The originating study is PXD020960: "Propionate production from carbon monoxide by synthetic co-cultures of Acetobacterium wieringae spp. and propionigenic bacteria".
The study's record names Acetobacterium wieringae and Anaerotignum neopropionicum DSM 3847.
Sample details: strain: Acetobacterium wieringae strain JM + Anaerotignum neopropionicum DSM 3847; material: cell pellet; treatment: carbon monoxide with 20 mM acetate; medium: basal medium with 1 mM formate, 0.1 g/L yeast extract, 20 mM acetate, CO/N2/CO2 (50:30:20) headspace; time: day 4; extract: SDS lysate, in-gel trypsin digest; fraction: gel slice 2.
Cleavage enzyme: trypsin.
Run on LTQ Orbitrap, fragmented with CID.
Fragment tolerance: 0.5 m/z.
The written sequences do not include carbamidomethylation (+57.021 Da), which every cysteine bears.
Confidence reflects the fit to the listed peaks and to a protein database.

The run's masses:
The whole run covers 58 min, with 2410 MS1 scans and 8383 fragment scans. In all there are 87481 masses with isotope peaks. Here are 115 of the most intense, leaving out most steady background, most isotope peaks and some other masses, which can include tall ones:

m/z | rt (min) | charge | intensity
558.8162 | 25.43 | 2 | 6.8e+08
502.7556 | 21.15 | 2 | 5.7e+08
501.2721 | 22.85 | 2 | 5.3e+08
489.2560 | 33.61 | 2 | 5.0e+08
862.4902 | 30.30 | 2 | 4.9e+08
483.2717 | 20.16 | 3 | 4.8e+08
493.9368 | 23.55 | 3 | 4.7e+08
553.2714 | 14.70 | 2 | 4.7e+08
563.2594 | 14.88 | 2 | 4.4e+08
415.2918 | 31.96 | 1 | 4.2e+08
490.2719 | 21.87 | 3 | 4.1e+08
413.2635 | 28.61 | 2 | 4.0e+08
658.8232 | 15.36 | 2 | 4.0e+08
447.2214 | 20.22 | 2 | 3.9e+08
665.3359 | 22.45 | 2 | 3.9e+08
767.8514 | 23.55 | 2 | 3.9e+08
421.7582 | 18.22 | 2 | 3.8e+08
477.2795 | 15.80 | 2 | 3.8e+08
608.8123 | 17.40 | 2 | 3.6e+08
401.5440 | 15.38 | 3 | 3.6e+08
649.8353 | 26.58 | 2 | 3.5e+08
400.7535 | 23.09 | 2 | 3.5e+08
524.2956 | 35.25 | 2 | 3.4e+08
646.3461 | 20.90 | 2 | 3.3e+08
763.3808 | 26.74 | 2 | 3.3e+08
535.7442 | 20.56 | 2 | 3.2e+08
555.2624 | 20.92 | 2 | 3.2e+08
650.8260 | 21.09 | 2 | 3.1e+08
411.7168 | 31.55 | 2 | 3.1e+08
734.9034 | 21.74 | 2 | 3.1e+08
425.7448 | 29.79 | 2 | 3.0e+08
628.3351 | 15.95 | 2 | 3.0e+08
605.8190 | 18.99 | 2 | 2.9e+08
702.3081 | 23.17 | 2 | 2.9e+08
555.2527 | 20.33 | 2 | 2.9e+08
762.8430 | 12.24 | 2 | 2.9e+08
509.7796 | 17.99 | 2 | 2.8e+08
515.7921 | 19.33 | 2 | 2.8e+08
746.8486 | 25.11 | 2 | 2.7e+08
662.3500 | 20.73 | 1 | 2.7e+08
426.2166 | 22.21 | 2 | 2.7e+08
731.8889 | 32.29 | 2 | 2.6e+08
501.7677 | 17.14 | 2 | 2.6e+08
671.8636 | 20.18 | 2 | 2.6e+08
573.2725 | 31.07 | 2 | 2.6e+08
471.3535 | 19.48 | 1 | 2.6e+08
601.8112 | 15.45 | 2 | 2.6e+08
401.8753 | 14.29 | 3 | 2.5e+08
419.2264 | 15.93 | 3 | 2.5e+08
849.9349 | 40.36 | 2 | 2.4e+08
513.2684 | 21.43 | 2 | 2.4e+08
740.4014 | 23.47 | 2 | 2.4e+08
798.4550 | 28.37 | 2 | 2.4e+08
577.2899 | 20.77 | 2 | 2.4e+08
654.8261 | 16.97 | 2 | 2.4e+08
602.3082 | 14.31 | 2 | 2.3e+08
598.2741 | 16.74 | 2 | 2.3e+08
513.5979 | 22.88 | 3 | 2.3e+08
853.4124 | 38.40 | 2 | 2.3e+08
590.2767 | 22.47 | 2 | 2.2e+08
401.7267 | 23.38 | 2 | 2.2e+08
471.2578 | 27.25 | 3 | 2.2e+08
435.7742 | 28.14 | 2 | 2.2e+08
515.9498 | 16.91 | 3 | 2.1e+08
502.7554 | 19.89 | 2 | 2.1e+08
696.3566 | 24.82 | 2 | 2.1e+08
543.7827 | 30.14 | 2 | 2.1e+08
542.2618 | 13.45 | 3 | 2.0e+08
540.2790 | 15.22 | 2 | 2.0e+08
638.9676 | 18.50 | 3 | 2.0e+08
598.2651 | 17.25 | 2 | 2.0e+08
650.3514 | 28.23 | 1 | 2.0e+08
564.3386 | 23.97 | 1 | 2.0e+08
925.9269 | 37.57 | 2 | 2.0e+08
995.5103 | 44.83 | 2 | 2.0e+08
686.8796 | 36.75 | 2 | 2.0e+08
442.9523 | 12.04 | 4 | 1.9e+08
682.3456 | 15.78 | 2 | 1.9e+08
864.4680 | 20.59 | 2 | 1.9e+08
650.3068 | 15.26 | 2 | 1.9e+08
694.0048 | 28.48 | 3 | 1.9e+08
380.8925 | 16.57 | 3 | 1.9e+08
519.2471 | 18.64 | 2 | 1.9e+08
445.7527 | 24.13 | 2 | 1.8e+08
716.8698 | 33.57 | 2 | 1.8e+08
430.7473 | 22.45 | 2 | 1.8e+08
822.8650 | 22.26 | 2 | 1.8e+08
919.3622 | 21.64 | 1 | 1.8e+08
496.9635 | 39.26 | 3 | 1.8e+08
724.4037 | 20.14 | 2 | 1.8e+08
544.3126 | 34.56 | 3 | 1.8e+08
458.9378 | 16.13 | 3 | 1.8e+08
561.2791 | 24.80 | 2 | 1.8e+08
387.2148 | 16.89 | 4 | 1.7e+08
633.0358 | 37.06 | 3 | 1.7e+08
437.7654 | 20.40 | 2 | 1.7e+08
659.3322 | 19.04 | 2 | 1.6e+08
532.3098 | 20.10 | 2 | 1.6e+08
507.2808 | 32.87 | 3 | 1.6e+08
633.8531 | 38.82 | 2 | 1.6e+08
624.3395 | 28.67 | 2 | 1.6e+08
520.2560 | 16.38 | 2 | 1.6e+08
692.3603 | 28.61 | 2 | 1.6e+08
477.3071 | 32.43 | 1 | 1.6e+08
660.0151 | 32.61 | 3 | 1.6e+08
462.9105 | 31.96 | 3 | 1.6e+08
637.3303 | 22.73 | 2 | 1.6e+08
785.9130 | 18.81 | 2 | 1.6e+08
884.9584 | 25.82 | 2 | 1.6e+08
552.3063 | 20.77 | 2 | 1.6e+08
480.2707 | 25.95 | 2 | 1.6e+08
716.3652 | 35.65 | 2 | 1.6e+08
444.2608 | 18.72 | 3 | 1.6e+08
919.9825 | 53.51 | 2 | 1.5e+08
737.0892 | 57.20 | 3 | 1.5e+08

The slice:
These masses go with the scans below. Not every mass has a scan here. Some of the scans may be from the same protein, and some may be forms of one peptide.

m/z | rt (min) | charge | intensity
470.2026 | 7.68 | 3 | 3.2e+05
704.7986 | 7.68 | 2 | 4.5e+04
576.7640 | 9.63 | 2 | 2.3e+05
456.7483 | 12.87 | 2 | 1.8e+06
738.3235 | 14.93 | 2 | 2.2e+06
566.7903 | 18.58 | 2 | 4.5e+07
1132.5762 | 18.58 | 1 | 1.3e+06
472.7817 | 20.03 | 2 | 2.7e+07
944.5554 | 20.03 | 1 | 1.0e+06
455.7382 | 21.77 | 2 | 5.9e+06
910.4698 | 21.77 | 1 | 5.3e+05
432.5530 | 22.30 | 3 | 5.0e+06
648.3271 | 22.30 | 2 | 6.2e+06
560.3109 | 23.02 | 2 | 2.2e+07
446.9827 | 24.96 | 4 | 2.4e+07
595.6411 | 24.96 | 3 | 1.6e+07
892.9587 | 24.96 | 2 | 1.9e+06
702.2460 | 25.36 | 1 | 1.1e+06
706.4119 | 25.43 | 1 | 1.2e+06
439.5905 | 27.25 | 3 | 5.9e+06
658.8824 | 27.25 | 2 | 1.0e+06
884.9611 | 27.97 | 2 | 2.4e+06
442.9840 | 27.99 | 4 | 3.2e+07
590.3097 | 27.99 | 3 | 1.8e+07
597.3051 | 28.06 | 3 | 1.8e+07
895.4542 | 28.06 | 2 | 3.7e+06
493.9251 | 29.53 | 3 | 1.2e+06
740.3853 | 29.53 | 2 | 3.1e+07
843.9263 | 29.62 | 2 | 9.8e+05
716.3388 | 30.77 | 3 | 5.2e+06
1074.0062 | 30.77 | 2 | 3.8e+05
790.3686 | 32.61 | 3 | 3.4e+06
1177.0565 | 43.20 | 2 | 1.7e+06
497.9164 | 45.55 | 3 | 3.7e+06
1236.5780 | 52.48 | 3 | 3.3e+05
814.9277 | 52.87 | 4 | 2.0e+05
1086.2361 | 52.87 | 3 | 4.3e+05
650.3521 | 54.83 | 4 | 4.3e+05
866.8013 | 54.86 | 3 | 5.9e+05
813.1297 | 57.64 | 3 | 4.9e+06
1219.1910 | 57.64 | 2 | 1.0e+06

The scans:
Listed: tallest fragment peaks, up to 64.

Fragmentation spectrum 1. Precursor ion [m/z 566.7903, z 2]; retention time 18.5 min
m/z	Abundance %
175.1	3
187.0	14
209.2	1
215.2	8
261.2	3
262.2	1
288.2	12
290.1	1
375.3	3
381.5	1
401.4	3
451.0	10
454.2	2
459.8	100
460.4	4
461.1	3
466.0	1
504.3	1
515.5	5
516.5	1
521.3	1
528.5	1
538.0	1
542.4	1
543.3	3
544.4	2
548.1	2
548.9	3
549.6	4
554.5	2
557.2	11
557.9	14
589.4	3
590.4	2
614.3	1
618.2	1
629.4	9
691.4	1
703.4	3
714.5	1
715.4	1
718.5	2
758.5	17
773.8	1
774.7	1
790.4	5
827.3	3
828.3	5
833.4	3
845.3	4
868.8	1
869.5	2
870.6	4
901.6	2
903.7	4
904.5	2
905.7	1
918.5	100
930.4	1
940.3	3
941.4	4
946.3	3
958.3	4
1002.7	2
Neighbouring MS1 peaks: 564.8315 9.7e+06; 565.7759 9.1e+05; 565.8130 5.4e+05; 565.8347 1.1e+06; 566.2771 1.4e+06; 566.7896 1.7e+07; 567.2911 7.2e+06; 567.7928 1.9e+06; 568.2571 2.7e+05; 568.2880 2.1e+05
Best candidate: TICENNIIR (0.99)
Protein: Clostridial hydrophobic W (FXB42_06730, A0A5D0WQQ7)
Assignments: 175.1 = y(1) | 288.2 = y(2) | 401.4 = y(3) | 629.4 = y(5) | 758.5 = y(6) | 918.5 = y(7) | 459.8 = y(7)++ | 215.2 = b(2) | 375.3 = b(3) | 504.3 = b(4) | 845.3 = b(7) | 451.0 = y(7)-H2O++ | 827.3 = b(7)-H2O | 828.3 = b(7)-NH3 | 941.4 = b(8)-NH3 | 187.0 = a(2) | 557.9 = precursor-H2O++

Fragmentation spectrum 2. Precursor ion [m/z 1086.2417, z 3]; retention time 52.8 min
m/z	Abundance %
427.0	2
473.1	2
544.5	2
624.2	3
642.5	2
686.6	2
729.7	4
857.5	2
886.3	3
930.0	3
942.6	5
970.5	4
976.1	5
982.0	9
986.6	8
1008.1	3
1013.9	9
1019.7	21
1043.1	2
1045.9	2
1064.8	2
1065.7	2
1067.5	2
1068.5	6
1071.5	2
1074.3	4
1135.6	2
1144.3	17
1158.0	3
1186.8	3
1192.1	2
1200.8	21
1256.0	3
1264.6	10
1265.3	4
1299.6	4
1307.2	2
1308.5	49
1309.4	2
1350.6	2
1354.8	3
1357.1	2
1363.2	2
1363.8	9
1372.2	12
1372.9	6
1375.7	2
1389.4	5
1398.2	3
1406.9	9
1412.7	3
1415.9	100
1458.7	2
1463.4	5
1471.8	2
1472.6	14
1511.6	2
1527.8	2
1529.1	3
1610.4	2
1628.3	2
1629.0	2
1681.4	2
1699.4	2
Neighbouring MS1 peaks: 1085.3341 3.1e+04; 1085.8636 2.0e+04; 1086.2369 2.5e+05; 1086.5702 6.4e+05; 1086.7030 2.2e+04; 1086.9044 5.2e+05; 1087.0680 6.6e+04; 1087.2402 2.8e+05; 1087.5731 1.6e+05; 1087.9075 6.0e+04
Best candidate: AEILSQSQIDSLLSSLISGKDEPEASSPVAGK (0.90)
Protein: Flagellar motor switch protein FliM (FXB42_08620, A0A5D0WP13)
Assignments: 942.6 = y(10) | 1071.5 = y(11) | 1186.8 = y(12) | 1458.7 = y(15) | 930.0 = y(19)++ | 986.6 = y(20)++ | 1144.3 = y(23)++ | 1200.8 = y(24)++ | 1264.6 = y(25)++ | 1308.5 = y(26)++ | 1372.2 = y(27)++ | 1415.9 = y(28)++ | 1472.6 = y(29)++ | 982.0 = y(29)+++ | 1529.1 = y(30)++ | 1019.7 = y(30)+++ | 642.5 = b(6) | 857.5 = b(8) | 970.5 = b(9) | 1354.8 = y(14)-NH3 | 1406.9 = y(28)-H2O++ | 1463.4 = y(29)-H2O++ | 1013.9 = y(30)-H2O+++

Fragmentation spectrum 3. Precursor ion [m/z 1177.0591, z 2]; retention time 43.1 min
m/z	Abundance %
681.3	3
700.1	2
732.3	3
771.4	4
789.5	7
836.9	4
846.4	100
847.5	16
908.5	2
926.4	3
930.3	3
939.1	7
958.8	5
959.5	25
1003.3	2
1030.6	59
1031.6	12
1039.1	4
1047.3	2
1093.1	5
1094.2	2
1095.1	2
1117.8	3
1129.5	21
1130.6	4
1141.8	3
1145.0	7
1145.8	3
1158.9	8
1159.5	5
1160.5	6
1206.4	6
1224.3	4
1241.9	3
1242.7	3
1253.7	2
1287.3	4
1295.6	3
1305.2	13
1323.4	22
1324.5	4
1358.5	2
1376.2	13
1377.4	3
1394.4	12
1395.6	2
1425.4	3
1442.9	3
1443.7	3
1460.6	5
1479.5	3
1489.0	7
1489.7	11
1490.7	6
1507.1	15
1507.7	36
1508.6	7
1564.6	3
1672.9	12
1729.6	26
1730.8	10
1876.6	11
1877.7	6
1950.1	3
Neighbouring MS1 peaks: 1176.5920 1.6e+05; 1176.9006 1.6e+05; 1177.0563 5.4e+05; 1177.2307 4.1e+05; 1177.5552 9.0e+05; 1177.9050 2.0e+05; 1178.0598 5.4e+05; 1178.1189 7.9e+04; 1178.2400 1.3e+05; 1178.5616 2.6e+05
Best candidate: unassigned

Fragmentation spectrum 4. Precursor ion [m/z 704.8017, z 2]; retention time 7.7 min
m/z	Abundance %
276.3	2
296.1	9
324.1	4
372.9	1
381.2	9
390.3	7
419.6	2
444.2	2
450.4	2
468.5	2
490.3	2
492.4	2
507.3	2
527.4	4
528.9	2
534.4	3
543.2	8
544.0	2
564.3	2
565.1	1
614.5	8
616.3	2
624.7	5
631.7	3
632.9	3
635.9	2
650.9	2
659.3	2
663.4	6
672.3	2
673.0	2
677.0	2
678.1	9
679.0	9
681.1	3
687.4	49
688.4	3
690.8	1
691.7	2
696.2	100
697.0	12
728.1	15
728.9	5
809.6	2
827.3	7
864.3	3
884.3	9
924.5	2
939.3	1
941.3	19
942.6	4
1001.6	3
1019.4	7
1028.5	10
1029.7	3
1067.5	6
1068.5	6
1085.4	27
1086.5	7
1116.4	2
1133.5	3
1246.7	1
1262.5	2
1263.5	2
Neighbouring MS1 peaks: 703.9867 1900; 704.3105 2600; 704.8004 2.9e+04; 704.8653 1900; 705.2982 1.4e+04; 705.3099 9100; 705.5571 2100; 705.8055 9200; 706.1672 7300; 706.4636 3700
Best candidate: CYGSGGVNSHNEK (0.99)
Protein: Clostridial hydrophobic W (FXB42_06730, A0A5D0WQQ7)
Assignments: 390.3 = y(3) | 527.4 = y(4) | 614.5 = y(5) | 728.1 = y(6) | 827.3 = y(7) | 884.3 = y(8) | 941.3 = y(9) | 1028.5 = y(10) | 1085.4 = y(11) | 543.2 = y(11)++ | 624.7 = y(12)++ | 324.1 = b(2) | 381.2 = b(3) | 681.1 = b(7) | 1019.4 = b(10) | 1133.5 = b(11) | 924.5 = y(9)-NH3 | 1067.5 = y(11)-H2O | 1068.5 = y(11)-NH3 | 564.3 = b(6)-H2O | 663.4 = b(7)-H2O | 864.3 = b(9)-H2O | 1001.6 = b(10)-H2O | 296.1 = a(2) | 696.2 = precursor-H2O++ | 728.9 = y(6) iso1 | 1029.7 = y(10) iso1 | 1086.5 = y(11) iso1

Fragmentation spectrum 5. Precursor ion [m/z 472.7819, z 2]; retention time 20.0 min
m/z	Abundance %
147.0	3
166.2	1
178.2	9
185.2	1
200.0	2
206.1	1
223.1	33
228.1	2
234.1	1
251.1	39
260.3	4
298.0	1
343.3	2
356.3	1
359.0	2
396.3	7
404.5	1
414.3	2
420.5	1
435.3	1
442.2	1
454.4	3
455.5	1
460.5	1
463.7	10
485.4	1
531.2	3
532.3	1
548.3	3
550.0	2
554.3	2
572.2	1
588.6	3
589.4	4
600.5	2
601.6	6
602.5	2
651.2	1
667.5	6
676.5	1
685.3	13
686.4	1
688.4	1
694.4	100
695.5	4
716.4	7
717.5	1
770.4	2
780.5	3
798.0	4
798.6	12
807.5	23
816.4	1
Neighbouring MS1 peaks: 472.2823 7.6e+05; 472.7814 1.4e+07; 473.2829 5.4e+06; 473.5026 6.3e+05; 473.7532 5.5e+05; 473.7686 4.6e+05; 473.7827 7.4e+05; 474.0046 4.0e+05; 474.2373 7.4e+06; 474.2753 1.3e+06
Best candidate: HIYASLLK (0.99)
Protein: Glutamine synthetase type III (FXB42_03820, A0A5D0WUB8)
Assignments: 147.0 = y(1) | 260.3 = y(2) | 531.2 = y(5) | 694.4 = y(6) | 807.5 = y(7) | 251.1 = b(2) | 414.3 = b(3) | 685.3 = b(6) | 798.6 = b(7) | 396.3 = b(3)-H2O | 667.5 = b(6)-H2O | 780.5 = b(7)-H2O | 223.1 = a(2) | 463.7 = precursor-H2O++ | 532.3 = y(5) iso1 | 686.4 = b(6) iso1 | 695.5 = y(6) iso1

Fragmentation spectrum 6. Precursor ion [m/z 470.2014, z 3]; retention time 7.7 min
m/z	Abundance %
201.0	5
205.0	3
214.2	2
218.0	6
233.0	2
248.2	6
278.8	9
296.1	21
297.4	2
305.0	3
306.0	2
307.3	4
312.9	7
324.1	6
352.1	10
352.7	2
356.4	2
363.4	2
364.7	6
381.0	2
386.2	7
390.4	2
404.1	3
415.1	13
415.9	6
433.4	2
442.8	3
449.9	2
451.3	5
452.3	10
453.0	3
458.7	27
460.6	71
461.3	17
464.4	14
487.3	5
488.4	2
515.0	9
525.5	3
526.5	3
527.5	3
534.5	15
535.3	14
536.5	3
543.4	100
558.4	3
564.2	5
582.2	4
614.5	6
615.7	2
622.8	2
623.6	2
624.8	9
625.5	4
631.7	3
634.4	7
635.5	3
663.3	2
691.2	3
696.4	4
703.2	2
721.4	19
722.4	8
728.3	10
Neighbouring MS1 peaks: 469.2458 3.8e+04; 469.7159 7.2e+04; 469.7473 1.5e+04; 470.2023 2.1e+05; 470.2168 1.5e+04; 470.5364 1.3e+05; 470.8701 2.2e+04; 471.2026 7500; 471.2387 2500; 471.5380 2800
The same neutral mass as scan 4, in a different charge state and at about the same time. Shared peaks include that scan's b(2), y(6), y(11)++ and y(12)++.
Best candidate: CYGSGGVNSHNEK (0.99)
Protein: Clostridial hydrophobic W (FXB42_06730, A0A5D0WQQ7)
Assignments: 728.3 = y(6) | 515.0 = y(10)++ | 543.4 = y(11)++ | 624.8 = y(12)++ | 324.1 = b(2) | 582.2 = b(6) | 296.1 = a(2) | 464.4 = precursor-H2O+++

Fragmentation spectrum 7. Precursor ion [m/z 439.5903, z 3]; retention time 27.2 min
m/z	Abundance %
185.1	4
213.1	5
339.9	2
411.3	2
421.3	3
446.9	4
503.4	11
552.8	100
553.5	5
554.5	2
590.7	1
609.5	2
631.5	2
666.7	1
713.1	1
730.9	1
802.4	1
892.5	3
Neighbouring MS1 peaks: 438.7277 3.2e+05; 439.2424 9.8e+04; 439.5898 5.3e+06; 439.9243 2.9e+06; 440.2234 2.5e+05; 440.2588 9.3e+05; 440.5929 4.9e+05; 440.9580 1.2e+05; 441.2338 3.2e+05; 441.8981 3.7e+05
Best candidate: VIVLPESFEKR (0.99)
Protein: Phosphate acetyltransferase (pta, A0A136WB98, Anaerotignum neopropionicum)
Assignments: 892.5 = y(7) | 446.9 = y(7)++ | 503.4 = y(8)++ | 552.8 = y(9)++ | 609.5 = y(10)++ | 213.1 = b(2) | 185.1 = a(2)

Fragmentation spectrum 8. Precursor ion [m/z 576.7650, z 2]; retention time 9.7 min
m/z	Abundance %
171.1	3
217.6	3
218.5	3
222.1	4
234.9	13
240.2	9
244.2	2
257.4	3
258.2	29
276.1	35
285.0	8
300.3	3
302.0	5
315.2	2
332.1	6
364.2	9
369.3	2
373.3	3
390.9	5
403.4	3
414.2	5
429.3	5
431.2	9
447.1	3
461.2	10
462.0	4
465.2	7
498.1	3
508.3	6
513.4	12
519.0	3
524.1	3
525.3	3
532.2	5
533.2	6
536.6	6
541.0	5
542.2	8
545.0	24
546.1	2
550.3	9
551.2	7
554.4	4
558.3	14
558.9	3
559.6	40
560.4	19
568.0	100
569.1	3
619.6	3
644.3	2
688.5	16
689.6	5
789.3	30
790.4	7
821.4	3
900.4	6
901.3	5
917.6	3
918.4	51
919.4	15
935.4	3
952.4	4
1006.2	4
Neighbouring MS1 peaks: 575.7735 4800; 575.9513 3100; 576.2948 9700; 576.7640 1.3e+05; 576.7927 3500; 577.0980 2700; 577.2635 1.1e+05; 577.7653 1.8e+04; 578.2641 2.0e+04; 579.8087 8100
Best candidate: SM[Oxidation]ETLNENAK (0.99)
Protein: Glutamine synthetase type III (FXB42_03820, A0A5D0WUB8)
Assignments: 332.1 = y(3) | 461.2 = y(4) | 688.5 = y(6) | 789.3 = y(7) | 918.4 = y(8) | 234.9 = b(2) | 364.2 = b(3) | 465.2 = b(4) | 821.4 = b(7) | 935.4 = b(8) | 558.3 = y(5)-NH3 | 900.4 = y(8)-H2O | 447.1 = b(4)-H2O | 550.3 = a(5) | 568.0 = precursor-H2O++ | 462.0 = y(4) iso1 | 689.6 = y(6) iso1 | 790.4 = y(7) iso1 | 919.4 = y(8) iso1

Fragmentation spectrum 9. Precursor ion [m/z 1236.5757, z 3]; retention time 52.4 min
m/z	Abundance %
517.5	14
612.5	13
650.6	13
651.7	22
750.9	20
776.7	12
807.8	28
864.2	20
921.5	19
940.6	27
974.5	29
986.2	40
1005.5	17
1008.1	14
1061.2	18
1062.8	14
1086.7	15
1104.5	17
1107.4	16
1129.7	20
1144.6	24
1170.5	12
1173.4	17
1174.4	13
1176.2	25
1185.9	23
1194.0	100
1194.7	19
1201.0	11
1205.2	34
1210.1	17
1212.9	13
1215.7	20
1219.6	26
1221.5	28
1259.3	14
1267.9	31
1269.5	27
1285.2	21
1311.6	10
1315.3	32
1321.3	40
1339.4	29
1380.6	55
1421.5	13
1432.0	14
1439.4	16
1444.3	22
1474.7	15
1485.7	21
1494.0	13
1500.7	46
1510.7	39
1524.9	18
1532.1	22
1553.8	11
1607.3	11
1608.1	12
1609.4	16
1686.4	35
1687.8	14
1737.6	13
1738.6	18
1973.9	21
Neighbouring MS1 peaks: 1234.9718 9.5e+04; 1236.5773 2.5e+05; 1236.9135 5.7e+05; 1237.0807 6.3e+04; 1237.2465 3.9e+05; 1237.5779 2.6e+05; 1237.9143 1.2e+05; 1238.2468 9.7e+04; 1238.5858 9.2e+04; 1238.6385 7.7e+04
Best candidate: TPEYGDDGILLFADCALNQNPTPAELACIAGDSAK (0.90)
Protein: Phosphate acetyltransferase (pta, A0A136WB98, Anaerotignum neopropionicum)
Assignments: 1005.5 = y(10) | 1205.2 = y(12) | 651.7 = y(13)++ | 1500.7 = y(15) | 750.9 = y(15)++ | 807.8 = y(16)++ | 1194.0 = y(23)++ | 1267.9 = y(24)++ | 1380.6 = y(26)++ | 1609.4 = y(31)++ | 1061.2 = b(10) | 1321.3 = b(12) | 1738.6 = b(16) | 1104.5 = b(20)++ | 1444.3 = b(27)++ | 974.5 = b(18)-H2O++ | 1607.3 = b(30)-H2O++

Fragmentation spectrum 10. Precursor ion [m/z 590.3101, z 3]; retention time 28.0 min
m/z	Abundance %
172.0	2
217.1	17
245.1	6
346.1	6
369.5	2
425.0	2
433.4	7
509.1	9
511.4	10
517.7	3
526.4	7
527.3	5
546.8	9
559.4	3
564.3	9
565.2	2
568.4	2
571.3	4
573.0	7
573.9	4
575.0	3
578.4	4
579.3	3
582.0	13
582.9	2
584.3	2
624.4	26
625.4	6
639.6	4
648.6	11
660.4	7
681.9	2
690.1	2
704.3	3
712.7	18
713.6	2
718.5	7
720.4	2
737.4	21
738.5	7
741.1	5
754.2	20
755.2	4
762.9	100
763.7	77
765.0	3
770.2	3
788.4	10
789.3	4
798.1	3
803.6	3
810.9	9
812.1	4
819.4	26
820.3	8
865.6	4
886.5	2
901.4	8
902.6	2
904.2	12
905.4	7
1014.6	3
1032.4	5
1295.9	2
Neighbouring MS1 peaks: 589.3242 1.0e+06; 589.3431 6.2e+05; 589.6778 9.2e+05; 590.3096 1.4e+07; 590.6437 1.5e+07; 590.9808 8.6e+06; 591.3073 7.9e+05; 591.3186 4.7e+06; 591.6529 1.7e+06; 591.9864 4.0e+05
Best candidate: MITKDEADKIINSYK (0.99)
Protein: Clostridial hydrophobic W (FXB42_06730, A0A5D0WQQ7)
Assignments: 511.4 = y(4) | 624.4 = y(5) | 737.4 = y(6) | 865.6 = y(7) | 433.4 = y(7)++ | 526.4 = y(9)++ | 648.6 = y(11)++ | 712.7 = y(12)++ | 762.9 = y(13)++ | 509.1 = y(13)+++ | 819.4 = y(14)++ | 546.8 = y(14)+++ | 245.1 = b(2) | 346.1 = b(3) | 718.5 = b(6) | 904.2 = b(8) | 1032.4 = b(9) | 812.1 = b(14)++ | 720.4 = y(6)-NH3 | 582.0 = y(10)-H2O++ | 754.2 = y(13)-H2O++ | 571.3 = b(5)-H2O | 886.5 = b(8)-H2O | 1014.6 = b(9)-H2O | 564.3 = b(10)-H2O++ | 217.1 = a(2) | 810.9 = y(14)-H2O++ or y(14)-NH3++ | 625.4 = y(5) iso1 | 738.5 = y(6) iso1 | 905.4 = b(8) iso1

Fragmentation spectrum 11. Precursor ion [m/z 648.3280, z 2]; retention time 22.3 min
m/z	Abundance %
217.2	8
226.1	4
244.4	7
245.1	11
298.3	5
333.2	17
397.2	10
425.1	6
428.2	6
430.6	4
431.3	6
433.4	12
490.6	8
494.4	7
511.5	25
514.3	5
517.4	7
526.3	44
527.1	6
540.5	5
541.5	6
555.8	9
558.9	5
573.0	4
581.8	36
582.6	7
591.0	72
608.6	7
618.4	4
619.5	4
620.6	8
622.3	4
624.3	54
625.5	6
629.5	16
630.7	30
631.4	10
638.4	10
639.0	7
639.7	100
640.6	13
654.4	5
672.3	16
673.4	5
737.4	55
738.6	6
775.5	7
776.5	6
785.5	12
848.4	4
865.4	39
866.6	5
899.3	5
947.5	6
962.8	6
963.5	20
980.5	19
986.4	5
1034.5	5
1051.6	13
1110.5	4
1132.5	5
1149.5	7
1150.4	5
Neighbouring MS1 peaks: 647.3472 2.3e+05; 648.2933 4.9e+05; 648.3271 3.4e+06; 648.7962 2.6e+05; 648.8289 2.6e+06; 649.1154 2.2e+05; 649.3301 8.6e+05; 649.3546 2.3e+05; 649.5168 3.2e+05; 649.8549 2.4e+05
Compared with scan 10, this peptide measures about 473.27 Da lighter. The peaks in common include that scan's y(5), y(6), y(7), y(7)++ and y(9)++. Shifted by that mass: that scan's b(6) to 245.1 (b(2) here).
Best candidate: DEADKIINSYK (0.99)
Protein: Clostridial hydrophobic W (FXB42_06730, A0A5D0WQQ7)
Assignments: 397.2 = y(3) | 624.3 = y(5) | 737.4 = y(6) | 865.4 = y(7) | 433.4 = y(7)++ | 980.5 = y(8) | 1051.6 = y(9) | 526.3 = y(9)++ | 591.0 = y(10)++ | 245.1 = b(2) | 672.3 = b(6) | 785.5 = b(7) | 986.4 = b(9) | 1149.5 = b(10) | 848.4 = y(7)-NH3 | 963.5 = y(8)-NH3 | 1034.5 = y(9)-NH3 | 581.8 = y(10)-H2O++ | 654.4 = b(6)-H2O | 1132.5 = b(10)-NH3 | 217.2 = a(2) | 639.7 = precursor-H2O++ | 625.5 = y(5) iso1 | 673.4 = b(6) iso1 | 738.6 = y(6) iso1 | 1150.4 = b(10) iso1

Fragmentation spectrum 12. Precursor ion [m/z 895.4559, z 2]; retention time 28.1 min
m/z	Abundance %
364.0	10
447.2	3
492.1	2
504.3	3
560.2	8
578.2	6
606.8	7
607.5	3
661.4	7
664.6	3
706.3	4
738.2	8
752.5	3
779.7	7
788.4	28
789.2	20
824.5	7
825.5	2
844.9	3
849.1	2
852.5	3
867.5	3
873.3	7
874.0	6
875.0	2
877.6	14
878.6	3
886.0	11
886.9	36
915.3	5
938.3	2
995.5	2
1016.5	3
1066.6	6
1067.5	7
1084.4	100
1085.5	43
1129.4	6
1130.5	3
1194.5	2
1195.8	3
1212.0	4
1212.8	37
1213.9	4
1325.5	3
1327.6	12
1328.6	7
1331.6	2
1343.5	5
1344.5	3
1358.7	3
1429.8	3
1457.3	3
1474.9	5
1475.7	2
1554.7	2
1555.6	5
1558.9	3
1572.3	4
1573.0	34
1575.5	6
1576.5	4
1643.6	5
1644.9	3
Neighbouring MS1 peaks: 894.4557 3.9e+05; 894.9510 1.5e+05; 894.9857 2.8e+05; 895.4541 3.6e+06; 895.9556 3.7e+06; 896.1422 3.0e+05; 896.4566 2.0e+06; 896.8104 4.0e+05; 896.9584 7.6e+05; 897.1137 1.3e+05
Best candidate: TITFDKPYYTLNDAK (0.99)
Protein: Clostridial hydrophobic W (FXB42_06730, A0A5D0WQQ7)
Assignments: 447.2 = y(4) | 661.4 = y(6) | 824.5 = y(7) | 1084.4 = y(9) | 1212.8 = y(10) | 1327.6 = y(11) | 738.2 = y(12)++ | 788.4 = y(13)++ | 844.9 = y(14)++ | 578.2 = b(5) | 706.3 = b(6) | 1129.4 = b(9) | 1343.5 = b(11) | 1573.0 = b(13) | 1643.6 = b(14) | 1066.6 = y(9)-H2O | 1067.5 = y(9)-NH3 | 1194.5 = y(10)-H2O | 1325.5 = b(11)-H2O | 1554.7 = b(13)-H2O | 1555.6 = b(13)-NH3 | 886.0 = precursor-H2O++ | 825.5 = y(7) iso1 | 1085.5 = y(9) iso1 | 1130.5 = b(9) iso1 | 1213.9 = y(10) iso1 | 1328.6 = y(11) iso1 | 1344.5 = b(11) iso1

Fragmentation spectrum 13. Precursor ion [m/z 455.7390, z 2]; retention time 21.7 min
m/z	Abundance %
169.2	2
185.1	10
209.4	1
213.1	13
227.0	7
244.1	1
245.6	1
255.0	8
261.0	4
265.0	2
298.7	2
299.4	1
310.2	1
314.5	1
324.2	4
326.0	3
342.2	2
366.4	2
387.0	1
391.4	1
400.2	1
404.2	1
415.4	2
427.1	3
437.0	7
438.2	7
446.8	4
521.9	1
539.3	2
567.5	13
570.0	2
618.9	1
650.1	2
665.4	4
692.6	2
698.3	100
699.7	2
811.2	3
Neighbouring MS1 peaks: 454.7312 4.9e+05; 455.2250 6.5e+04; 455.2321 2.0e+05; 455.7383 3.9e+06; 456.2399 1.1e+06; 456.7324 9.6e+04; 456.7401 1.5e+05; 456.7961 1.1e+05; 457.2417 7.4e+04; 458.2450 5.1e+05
Best candidate: VIMEFSGK (0.98)
Protein: Glutamine synthetase type III (FXB42_03820, A0A5D0WUB8)
Assignments: 438.2 = y(4) | 567.5 = y(5) | 698.3 = y(6) | 213.1 = b(2) | 185.1 = a(2) | 446.8 = precursor-H2O++

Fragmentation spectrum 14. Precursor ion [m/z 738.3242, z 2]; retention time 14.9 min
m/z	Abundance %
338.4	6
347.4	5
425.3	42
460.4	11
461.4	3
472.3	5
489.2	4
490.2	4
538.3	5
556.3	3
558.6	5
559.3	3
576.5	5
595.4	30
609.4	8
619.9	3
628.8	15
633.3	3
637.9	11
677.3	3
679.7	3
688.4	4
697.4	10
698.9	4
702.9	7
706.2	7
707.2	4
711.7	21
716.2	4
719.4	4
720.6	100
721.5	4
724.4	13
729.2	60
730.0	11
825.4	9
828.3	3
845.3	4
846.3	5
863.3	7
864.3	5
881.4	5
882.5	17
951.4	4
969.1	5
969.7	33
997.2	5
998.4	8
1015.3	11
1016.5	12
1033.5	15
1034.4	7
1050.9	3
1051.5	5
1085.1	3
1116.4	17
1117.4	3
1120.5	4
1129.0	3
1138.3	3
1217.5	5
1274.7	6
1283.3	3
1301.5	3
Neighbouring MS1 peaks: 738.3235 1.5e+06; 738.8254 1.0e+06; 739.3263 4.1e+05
Best candidate: SNGTM[Oxidation]SGTEGLSYR (0.99)
Protein: Clostridial hydrophobic W (FXB42_06730, A0A5D0WQQ7)
Assignments: 338.4 = y(2) | 425.3 = y(3) | 538.3 = y(4) | 595.4 = y(5) | 724.4 = y(6) | 825.4 = y(7) | 882.5 = y(8) | 969.7 = y(9) | 1116.4 = y(10) | 609.4 = y(11)++ | 1274.7 = y(12) | 637.9 = y(12)++ | 881.4 = b(9) | 1051.5 = b(11) | 1301.5 = b(13) | 628.8 = y(12)-H2O++ | 489.2 = b(5)-H2O | 633.3 = b(7)-H2O | 1033.5 = b(11)-H2O | 1120.5 = b(12)-H2O | 729.2 = precursor-H2O++ | 1034.4 = b(11)-H2O iso1 | 1117.4 = y(10) iso1

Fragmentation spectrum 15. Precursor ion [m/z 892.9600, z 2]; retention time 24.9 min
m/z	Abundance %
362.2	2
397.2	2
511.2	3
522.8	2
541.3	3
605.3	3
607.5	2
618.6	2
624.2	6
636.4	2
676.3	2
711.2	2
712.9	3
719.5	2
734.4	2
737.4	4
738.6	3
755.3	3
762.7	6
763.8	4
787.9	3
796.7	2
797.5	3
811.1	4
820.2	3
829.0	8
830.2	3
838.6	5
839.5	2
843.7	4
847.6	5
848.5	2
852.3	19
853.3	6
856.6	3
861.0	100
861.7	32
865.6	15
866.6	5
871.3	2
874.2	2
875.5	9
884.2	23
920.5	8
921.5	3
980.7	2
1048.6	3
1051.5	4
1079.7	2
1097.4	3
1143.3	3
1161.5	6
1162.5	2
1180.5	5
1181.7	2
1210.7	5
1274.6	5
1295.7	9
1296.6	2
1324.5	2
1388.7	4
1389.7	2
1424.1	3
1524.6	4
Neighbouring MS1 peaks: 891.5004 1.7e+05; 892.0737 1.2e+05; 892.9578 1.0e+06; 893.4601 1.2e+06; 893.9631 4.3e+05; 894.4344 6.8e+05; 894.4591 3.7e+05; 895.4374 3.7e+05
Against scan 10, the neutral mass is about 16.00 Da heavier. The peaks in common include scan 10's y(4), y(5), y(6) and y(7). Moved by the same mass: scan 10's b(6) to 734.4, b(8) to 920.5, b(9) to 1048.6.
Best candidate: M[Oxidation]ITKDEADKIINSYK (0.99)
Protein: Clostridial hydrophobic W (FXB42_06730, A0A5D0WQQ7)
Assignments: 397.2 = y(3) | 511.2 = y(4) | 624.2 = y(5) | 737.4 = y(6) | 865.6 = y(7) | 1051.5 = y(9) | 1180.5 = y(10) | 1295.7 = y(11) | 605.3 = b(5) | 734.4 = b(6) | 920.5 = b(8) | 1048.6 = b(9) | 1161.5 = b(10) | 1274.6 = b(11) | 1388.7 = b(12) | 847.6 = y(7)-H2O | 884.2 = precursor-H2O++ | 866.6 = y(7) iso1 | 921.5 = b(8) iso1 | 1181.7 = y(10) iso1 | 1296.6 = y(11) iso1 | 1389.7 = b(12) iso1

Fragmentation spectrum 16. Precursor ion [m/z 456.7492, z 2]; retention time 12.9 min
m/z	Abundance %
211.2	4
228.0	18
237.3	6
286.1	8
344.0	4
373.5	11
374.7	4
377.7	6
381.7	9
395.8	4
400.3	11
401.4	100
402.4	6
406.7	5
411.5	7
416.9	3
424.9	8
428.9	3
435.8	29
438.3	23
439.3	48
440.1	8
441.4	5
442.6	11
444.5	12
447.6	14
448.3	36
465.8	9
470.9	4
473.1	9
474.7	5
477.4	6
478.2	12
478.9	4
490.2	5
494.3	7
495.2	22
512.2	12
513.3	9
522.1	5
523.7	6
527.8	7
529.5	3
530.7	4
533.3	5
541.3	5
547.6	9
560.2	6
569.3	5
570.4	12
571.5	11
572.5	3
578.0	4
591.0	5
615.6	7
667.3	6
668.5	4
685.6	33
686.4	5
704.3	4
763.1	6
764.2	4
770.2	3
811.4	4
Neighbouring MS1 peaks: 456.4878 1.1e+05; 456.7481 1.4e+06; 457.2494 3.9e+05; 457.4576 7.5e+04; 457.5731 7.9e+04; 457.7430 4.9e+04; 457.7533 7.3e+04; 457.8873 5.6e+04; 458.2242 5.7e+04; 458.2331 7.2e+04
Best candidate: LNNGIPER (0.90)
Protein: Clostridial hydrophobic W (FXB42_06730, A0A5D0WQQ7)
Assignments: 401.4 = y(3) | 685.6 = y(6) | 400.3 = y(7)++ | 512.2 = b(5) | 668.5 = y(6)-NH3 | 211.2 = b(2)-NH3 | 494.3 = b(5)-H2O | 402.4 = y(3) iso1 | 686.4 = y(6) iso1

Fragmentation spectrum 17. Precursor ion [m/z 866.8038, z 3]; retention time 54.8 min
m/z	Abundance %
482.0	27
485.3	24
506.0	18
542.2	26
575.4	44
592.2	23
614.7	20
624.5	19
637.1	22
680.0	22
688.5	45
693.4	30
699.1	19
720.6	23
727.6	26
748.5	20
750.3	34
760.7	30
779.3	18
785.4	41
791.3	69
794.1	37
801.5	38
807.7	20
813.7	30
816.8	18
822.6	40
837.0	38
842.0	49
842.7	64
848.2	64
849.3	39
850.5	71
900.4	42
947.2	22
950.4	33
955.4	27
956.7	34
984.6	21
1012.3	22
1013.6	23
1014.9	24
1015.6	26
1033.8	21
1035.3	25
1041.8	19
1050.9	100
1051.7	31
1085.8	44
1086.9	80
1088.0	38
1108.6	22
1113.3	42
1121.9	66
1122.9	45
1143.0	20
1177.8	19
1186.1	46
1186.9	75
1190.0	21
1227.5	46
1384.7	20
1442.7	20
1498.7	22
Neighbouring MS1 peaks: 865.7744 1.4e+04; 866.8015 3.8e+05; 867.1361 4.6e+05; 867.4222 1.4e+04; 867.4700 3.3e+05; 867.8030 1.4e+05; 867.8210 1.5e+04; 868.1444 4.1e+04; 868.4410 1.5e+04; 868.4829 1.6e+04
Best candidate: NLEAAAECIKDGLAEIVLIGNKEK (0.99)
Protein: Phosphate acetyltransferase (pta, A0A136WB98, Anaerotignum neopropionicum)
Assignments: 575.4 = y(5) | 688.5 = y(6) | 801.5 = y(7) | 900.4 = y(8) | 1013.6 = y(9) | 1498.7 = y(14) | 750.3 = y(14)++ | 950.4 = y(17)++ | 1014.9 = y(18)++ | 1050.9 = y(19)++ | 1121.9 = y(21)++ | 1186.1 = y(22)++ | 791.3 = y(22)+++ | 637.1 = b(12)++ | 693.4 = b(13)++ | 955.4 = b(9)-NH3 | 947.2 = b(18)-H2O++

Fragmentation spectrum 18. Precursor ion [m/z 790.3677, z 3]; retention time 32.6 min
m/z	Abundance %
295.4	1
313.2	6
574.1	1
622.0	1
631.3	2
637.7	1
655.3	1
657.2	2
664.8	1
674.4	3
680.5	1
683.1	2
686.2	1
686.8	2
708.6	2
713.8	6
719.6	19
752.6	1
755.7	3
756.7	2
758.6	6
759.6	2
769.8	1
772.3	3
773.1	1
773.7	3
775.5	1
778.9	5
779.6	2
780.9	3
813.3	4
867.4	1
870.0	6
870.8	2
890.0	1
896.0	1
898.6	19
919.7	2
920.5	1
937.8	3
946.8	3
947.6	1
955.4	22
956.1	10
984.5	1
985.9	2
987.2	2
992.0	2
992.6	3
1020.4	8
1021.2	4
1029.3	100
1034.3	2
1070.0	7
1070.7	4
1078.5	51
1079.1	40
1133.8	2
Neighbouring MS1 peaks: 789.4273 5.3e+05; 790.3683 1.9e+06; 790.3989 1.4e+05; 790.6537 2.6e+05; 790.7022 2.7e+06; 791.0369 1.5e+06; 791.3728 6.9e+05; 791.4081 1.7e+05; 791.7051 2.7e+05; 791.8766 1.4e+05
Best candidate: NVVFNGNNYSDEWVEEAARR (0.90)
Protein: Glutamine synthetase type III (FXB42_03820, A0A5D0WUB8)
Assignments: 674.4 = y(11)++ | 870.0 = y(14)++ | 898.6 = y(15)++ | 955.4 = y(16)++ | 1029.3 = y(17)++ | 1078.5 = y(18)++ | 719.6 = y(18)+++ | 631.3 = b(6)

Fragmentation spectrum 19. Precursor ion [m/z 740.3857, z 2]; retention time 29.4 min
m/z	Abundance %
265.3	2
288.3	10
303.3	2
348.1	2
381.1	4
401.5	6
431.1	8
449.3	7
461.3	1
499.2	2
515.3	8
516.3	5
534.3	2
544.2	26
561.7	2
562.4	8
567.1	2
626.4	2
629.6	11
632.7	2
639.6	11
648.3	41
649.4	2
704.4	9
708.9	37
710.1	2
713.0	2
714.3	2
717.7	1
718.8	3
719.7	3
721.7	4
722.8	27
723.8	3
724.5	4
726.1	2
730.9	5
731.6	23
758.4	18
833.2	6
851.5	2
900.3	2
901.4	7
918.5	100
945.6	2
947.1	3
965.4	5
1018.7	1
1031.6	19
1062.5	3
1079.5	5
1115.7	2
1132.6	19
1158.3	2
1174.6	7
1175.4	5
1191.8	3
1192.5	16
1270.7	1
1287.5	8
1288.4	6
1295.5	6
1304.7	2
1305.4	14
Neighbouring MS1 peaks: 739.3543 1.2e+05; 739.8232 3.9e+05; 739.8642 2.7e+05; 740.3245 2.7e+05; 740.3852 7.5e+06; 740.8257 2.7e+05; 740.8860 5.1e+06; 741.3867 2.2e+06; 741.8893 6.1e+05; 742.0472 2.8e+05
Against scan 1, the neutral mass is about 347.19 Da heavier. Shared peaks include scan 1's y(2), y(3), y(5), y(6) and y(7). Shifted by that mass: scan 1's b(2) to 562.4 (b(5) here), b(4) to 851.5 (b(7) here), b(7) to 1192.5 (b(10) here).
Best candidate: AIYTICENNIIR (0.99)
Protein: Clostridial hydrophobic W (FXB42_06730, A0A5D0WQQ7)
Assignments: 288.3 = y(2) | 401.5 = y(3) | 515.3 = y(4) | 629.6 = y(5) | 758.4 = y(6) | 918.5 = y(7) | 1031.6 = y(8) | 1132.6 = y(9) | 648.3 = y(10)++ | 449.3 = b(4) | 562.4 = b(5) | 851.5 = b(7) | 965.4 = b(8) | 1079.5 = b(9) | 1192.5 = b(10) | 1305.4 = b(11) | 901.4 = y(7)-NH3 | 1115.7 = y(9)-NH3 | 639.6 = y(10)-H2O++ | 431.1 = b(4)-H2O | 544.2 = b(5)-H2O | 704.4 = b(6)-H2O | 1062.5 = b(9)-NH3 | 1174.6 = b(10)-H2O | 731.6 = precursor-H2O++ | 1175.4 = b(10)-H2O iso1

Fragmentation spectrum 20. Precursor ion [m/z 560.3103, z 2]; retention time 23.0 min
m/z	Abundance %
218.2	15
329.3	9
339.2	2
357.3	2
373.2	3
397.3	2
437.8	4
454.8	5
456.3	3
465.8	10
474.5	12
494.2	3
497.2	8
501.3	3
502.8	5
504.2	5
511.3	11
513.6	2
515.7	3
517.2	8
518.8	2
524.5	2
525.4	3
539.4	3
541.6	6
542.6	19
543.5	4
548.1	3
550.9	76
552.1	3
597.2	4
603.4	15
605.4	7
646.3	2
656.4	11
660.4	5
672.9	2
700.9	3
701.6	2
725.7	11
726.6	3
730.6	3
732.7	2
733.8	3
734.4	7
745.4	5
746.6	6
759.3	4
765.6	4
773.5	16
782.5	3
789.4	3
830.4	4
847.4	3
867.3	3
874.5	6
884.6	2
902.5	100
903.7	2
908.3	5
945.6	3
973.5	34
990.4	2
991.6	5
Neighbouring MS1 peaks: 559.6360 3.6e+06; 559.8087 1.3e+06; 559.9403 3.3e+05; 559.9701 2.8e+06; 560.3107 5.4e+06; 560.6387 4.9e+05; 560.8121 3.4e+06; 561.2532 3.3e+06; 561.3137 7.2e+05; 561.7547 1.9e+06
Best candidate: GFRLEGIEAK (0.99)
Protein: Clostridial hydrophobic W (FXB42_06730, A0A5D0WQQ7)
Assignments: 218.2 = y(2) | 474.5 = b(4) | 603.4 = b(5) | 660.4 = b(6) | 773.5 = b(7) | 902.5 = b(8) | 973.5 = b(9) | 329.3 = y(3)-H2O | 456.3 = b(4)-H2O | 874.5 = a(8) | 945.6 = a(9) | 550.9 = precursor-H2O++ | 903.7 = b(8) iso1

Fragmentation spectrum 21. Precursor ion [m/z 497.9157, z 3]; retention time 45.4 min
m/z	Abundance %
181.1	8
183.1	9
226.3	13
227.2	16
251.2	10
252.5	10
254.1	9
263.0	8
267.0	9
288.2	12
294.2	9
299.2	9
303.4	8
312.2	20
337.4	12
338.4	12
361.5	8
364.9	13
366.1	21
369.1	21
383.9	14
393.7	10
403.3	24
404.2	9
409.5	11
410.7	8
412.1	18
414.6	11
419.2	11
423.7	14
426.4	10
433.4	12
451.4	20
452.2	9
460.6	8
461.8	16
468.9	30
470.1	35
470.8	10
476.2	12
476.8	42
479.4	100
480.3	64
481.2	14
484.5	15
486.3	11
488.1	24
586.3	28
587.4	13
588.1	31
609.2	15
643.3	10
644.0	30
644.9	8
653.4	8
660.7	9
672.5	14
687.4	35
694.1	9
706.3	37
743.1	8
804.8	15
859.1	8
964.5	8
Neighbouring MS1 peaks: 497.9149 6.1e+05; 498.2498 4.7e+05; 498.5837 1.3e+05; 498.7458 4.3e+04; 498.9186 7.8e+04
Best candidate: ADDFDAAVDALLQK (0.90)
Protein: Glutamine synthetase type III (FXB42_03820, A0A5D0WUB8)
Assignments: 687.4 = y(6) | 393.7 = y(7)++ | 653.4 = y(12)++ | 706.3 = b(7) | 403.3 = b(8)++ | 460.6 = b(9)++ | 609.2 = b(12)++

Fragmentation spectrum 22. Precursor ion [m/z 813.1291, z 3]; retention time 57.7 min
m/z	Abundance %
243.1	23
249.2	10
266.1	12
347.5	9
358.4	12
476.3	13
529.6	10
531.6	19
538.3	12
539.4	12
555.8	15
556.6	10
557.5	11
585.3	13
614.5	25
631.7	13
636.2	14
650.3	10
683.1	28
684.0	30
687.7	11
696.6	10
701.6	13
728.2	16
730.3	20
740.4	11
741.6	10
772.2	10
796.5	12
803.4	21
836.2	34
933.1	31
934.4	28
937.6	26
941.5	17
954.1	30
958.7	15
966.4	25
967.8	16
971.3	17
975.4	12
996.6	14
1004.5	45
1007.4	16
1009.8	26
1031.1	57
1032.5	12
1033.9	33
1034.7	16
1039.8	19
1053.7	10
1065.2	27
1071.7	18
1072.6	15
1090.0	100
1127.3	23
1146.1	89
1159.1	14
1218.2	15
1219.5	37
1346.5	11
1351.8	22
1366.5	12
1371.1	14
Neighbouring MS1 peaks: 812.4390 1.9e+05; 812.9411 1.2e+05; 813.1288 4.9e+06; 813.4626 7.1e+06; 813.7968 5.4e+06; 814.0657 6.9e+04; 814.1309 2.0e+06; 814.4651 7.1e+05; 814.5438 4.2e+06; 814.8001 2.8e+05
Best candidate: LGANEAPPAIVSVFLGEQLTAVLK (0.90)
Protein: Glutamine synthetase type III (FXB42_03820, A0A5D0WUB8)
Assignments: 531.6 = y(5) | 958.7 = y(9) | 1071.7 = y(10) | 934.4 = b(10) | 1219.5 = b(13) | 684.0 = b(14)++ | 740.4 = b(15)++ | 954.1 = b(19)++ | 1004.5 = b(20)++ | 1090.0 = b(22)++ | 1146.1 = b(23)++ | 1053.7 = y(10)-H2O | 538.3 = b(6)-H2O | 636.2 = b(7)-NH3 | 803.4 = b(9)-H2O | 1031.1 = b(21)-H2O++ | 243.1 = y(2)-NH3 or b(5)++ | 941.5 = y(18)++ or y(9)-NH3 | 1072.6 = y(10) iso1

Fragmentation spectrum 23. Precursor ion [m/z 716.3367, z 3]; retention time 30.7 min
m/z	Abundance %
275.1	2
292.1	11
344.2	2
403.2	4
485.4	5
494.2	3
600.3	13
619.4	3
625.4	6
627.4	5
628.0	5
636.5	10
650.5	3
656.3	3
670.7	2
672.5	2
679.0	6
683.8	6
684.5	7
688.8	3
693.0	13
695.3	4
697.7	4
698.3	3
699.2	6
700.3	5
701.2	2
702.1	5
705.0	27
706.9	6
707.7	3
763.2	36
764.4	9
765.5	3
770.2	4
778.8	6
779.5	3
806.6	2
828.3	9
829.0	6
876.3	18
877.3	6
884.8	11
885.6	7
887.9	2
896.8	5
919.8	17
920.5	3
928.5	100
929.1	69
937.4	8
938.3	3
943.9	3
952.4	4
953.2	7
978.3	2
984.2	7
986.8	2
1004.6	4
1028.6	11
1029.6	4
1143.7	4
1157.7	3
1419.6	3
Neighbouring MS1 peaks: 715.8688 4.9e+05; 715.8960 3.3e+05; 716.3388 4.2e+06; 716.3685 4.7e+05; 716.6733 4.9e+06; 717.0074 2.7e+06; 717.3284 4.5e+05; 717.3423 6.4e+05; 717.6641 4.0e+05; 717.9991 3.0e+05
Best candidate: YQSIVHPNGFQIYDM[Oxidation]YR (0.99)
Protein: Clostridial hydrophobic W (FXB42_06730, A0A5D0WQQ7)
Assignments: 600.3 = y(4) | 763.2 = y(5) | 876.3 = y(6) | 1004.6 = y(7) | 1419.6 = y(11) | 778.8 = y(12)++ | 828.3 = y(13)++ | 884.8 = y(14)++ | 928.5 = y(15)++ | 292.1 = b(2) | 1143.7 = b(10) | 636.5 = b(11)++ | 693.0 = b(12)++ | 986.8 = b(16)++ | 275.1 = b(2)-NH3 | 919.8 = y(15)-H2O++ or y(15)-NH3++ | 764.4 = y(5) iso1 | 877.3 = y(6) iso1

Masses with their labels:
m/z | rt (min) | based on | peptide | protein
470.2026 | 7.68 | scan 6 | CYGSGGVNSHNEK | Clostridial hydrophobic W (A0A5D0WQQ7)
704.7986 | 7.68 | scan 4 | CYGSGGVNSHNEK | Clostridial hydrophobic W (A0A5D0WQQ7)
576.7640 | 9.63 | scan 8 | SM[Oxidation]ETLNENAK | Glutamine synthetase type III (A0A5D0WUB8)
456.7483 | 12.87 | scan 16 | LNNGIPER | Clostridial hydrophobic W (A0A5D0WQQ7)
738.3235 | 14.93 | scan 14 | SNGTM[Oxidation]SGTEGLSYR | Clostridial hydrophobic W (A0A5D0WQQ7)
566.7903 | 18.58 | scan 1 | TICENNIIR | Clostridial hydrophobic W (A0A5D0WQQ7)
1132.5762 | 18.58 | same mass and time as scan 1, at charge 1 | TICENNIIR | Clostridial hydrophobic W (A0A5D0WQQ7)
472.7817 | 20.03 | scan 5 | HIYASLLK | Glutamine synthetase type III (A0A5D0WUB8)
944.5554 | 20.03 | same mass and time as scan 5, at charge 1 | HIYASLLK | Glutamine synthetase type III (A0A5D0WUB8)
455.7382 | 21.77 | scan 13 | VIMEFSGK | Glutamine synthetase type III (A0A5D0WUB8)
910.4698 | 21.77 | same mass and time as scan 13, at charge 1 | VIMEFSGK | Glutamine synthetase type III (A0A5D0WUB8)
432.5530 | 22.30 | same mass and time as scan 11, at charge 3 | DEADKIINSYK | Clostridial hydrophobic W (A0A5D0WQQ7)
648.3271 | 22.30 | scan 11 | DEADKIINSYK | Clostridial hydrophobic W (A0A5D0WQQ7)
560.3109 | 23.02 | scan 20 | GFRLEGIEAK | Clostridial hydrophobic W (A0A5D0WQQ7)
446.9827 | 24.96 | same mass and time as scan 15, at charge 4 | M[Oxidation]ITKDEADKIINSYK | Clostridial hydrophobic W (A0A5D0WQQ7)
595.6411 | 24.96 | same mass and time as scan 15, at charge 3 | M[Oxidation]ITKDEADKIINSYK | Clostridial hydrophobic W (A0A5D0WQQ7)
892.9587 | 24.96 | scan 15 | M[Oxidation]ITKDEADKIINSYK | Clostridial hydrophobic W (A0A5D0WQQ7)
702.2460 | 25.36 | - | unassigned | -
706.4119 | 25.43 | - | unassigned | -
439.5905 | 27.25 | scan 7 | VIVLPESFEKR | pta
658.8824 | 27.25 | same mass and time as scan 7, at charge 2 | VIVLPESFEKR | pta
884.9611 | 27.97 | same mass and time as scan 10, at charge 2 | MITKDEADKIINSYK | Clostridial hydrophobic W (A0A5D0WQQ7)
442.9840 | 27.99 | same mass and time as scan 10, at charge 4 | MITKDEADKIINSYK | Clostridial hydrophobic W (A0A5D0WQQ7)
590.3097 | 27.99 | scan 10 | MITKDEADKIINSYK | Clostridial hydrophobic W (A0A5D0WQQ7)
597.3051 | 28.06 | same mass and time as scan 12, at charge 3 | TITFDKPYYTLNDAK | Clostridial hydrophobic W (A0A5D0WQQ7)
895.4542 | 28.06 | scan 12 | TITFDKPYYTLNDAK | Clostridial hydrophobic W (A0A5D0WQQ7)
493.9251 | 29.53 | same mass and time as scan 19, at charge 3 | AIYTICENNIIR | Clostridial hydrophobic W (A0A5D0WQQ7)
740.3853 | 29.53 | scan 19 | AIYTICENNIIR | Clostridial hydrophobic W (A0A5D0WQQ7)
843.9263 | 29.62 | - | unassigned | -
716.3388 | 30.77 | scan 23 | YQSIVHPNGFQIYDM[Oxidation]YR | Clostridial hydrophobic W (A0A5D0WQQ7)
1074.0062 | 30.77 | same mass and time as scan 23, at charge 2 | YQSIVHPNGFQIYDM[Oxidation]YR | Clostridial hydrophobic W (A0A5D0WQQ7)
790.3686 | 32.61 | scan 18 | NVVFNGNNYSDEWVEEAARR | Glutamine synthetase type III (A0A5D0WUB8)
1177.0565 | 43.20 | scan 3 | unassigned | -
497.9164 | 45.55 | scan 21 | ADDFDAAVDALLQK | Glutamine synthetase type III (A0A5D0WUB8)
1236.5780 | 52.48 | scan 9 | TPEYGDDGILLFADCALNQNPTPAELACIAGDSAK | pta
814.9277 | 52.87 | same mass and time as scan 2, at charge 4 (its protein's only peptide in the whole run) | AEILSQSQIDSLLSSLISGKDEPEASSPVAGK | Flagellar motor switch protein FliM (A0A5D0WP13) (rests on one peptide)
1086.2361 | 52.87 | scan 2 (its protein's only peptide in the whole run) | AEILSQSQIDSLLSSLISGKDEPEASSPVAGK | Flagellar motor switch protein FliM (A0A5D0WP13) (rests on one peptide)
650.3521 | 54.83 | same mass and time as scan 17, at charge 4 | NLEAAAECIKDGLAEIVLIGNKEK | pta
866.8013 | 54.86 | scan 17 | NLEAAAECIKDGLAEIVLIGNKEK | pta
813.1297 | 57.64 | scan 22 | LGANEAPPAIVSVFLGEQLTAVLK | Glutamine synthetase type III (A0A5D0WUB8)
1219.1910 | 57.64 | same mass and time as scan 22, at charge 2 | LGANEAPPAIVSVFLGEQLTAVLK | Glutamine synthetase type III (A0A5D0WUB8)

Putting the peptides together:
- Scans 1, 4, 6, 10, 11, 12, 14, 15, 16, 19, 20 and 23: 10 peptides of Clostridial hydrophobic W (FXB42_06730, A0A5D0WQQ7). These scans cover residues 8-17, 48-61, 205-229, 240-264, 278-292 and 297-311 of its 321 residues.
- Scans 5, 8, 13, 18, 21 and 22: 6 peptides of Glutamine synthetase type III (FXB42_03820, A0A5D0WUB8). These scans cover residues 28-35, 94-101, 166-175, 379-402, 484-497 and 504-523 of its 697 residues.
- Scans 7, 9 and 17: 3 peptides of Phosphate acetyltransferase (pta, A0A136WB98, Anaerotignum neopropionicum). These scans cover residues 83-117 and 224-258 of its 399 residues.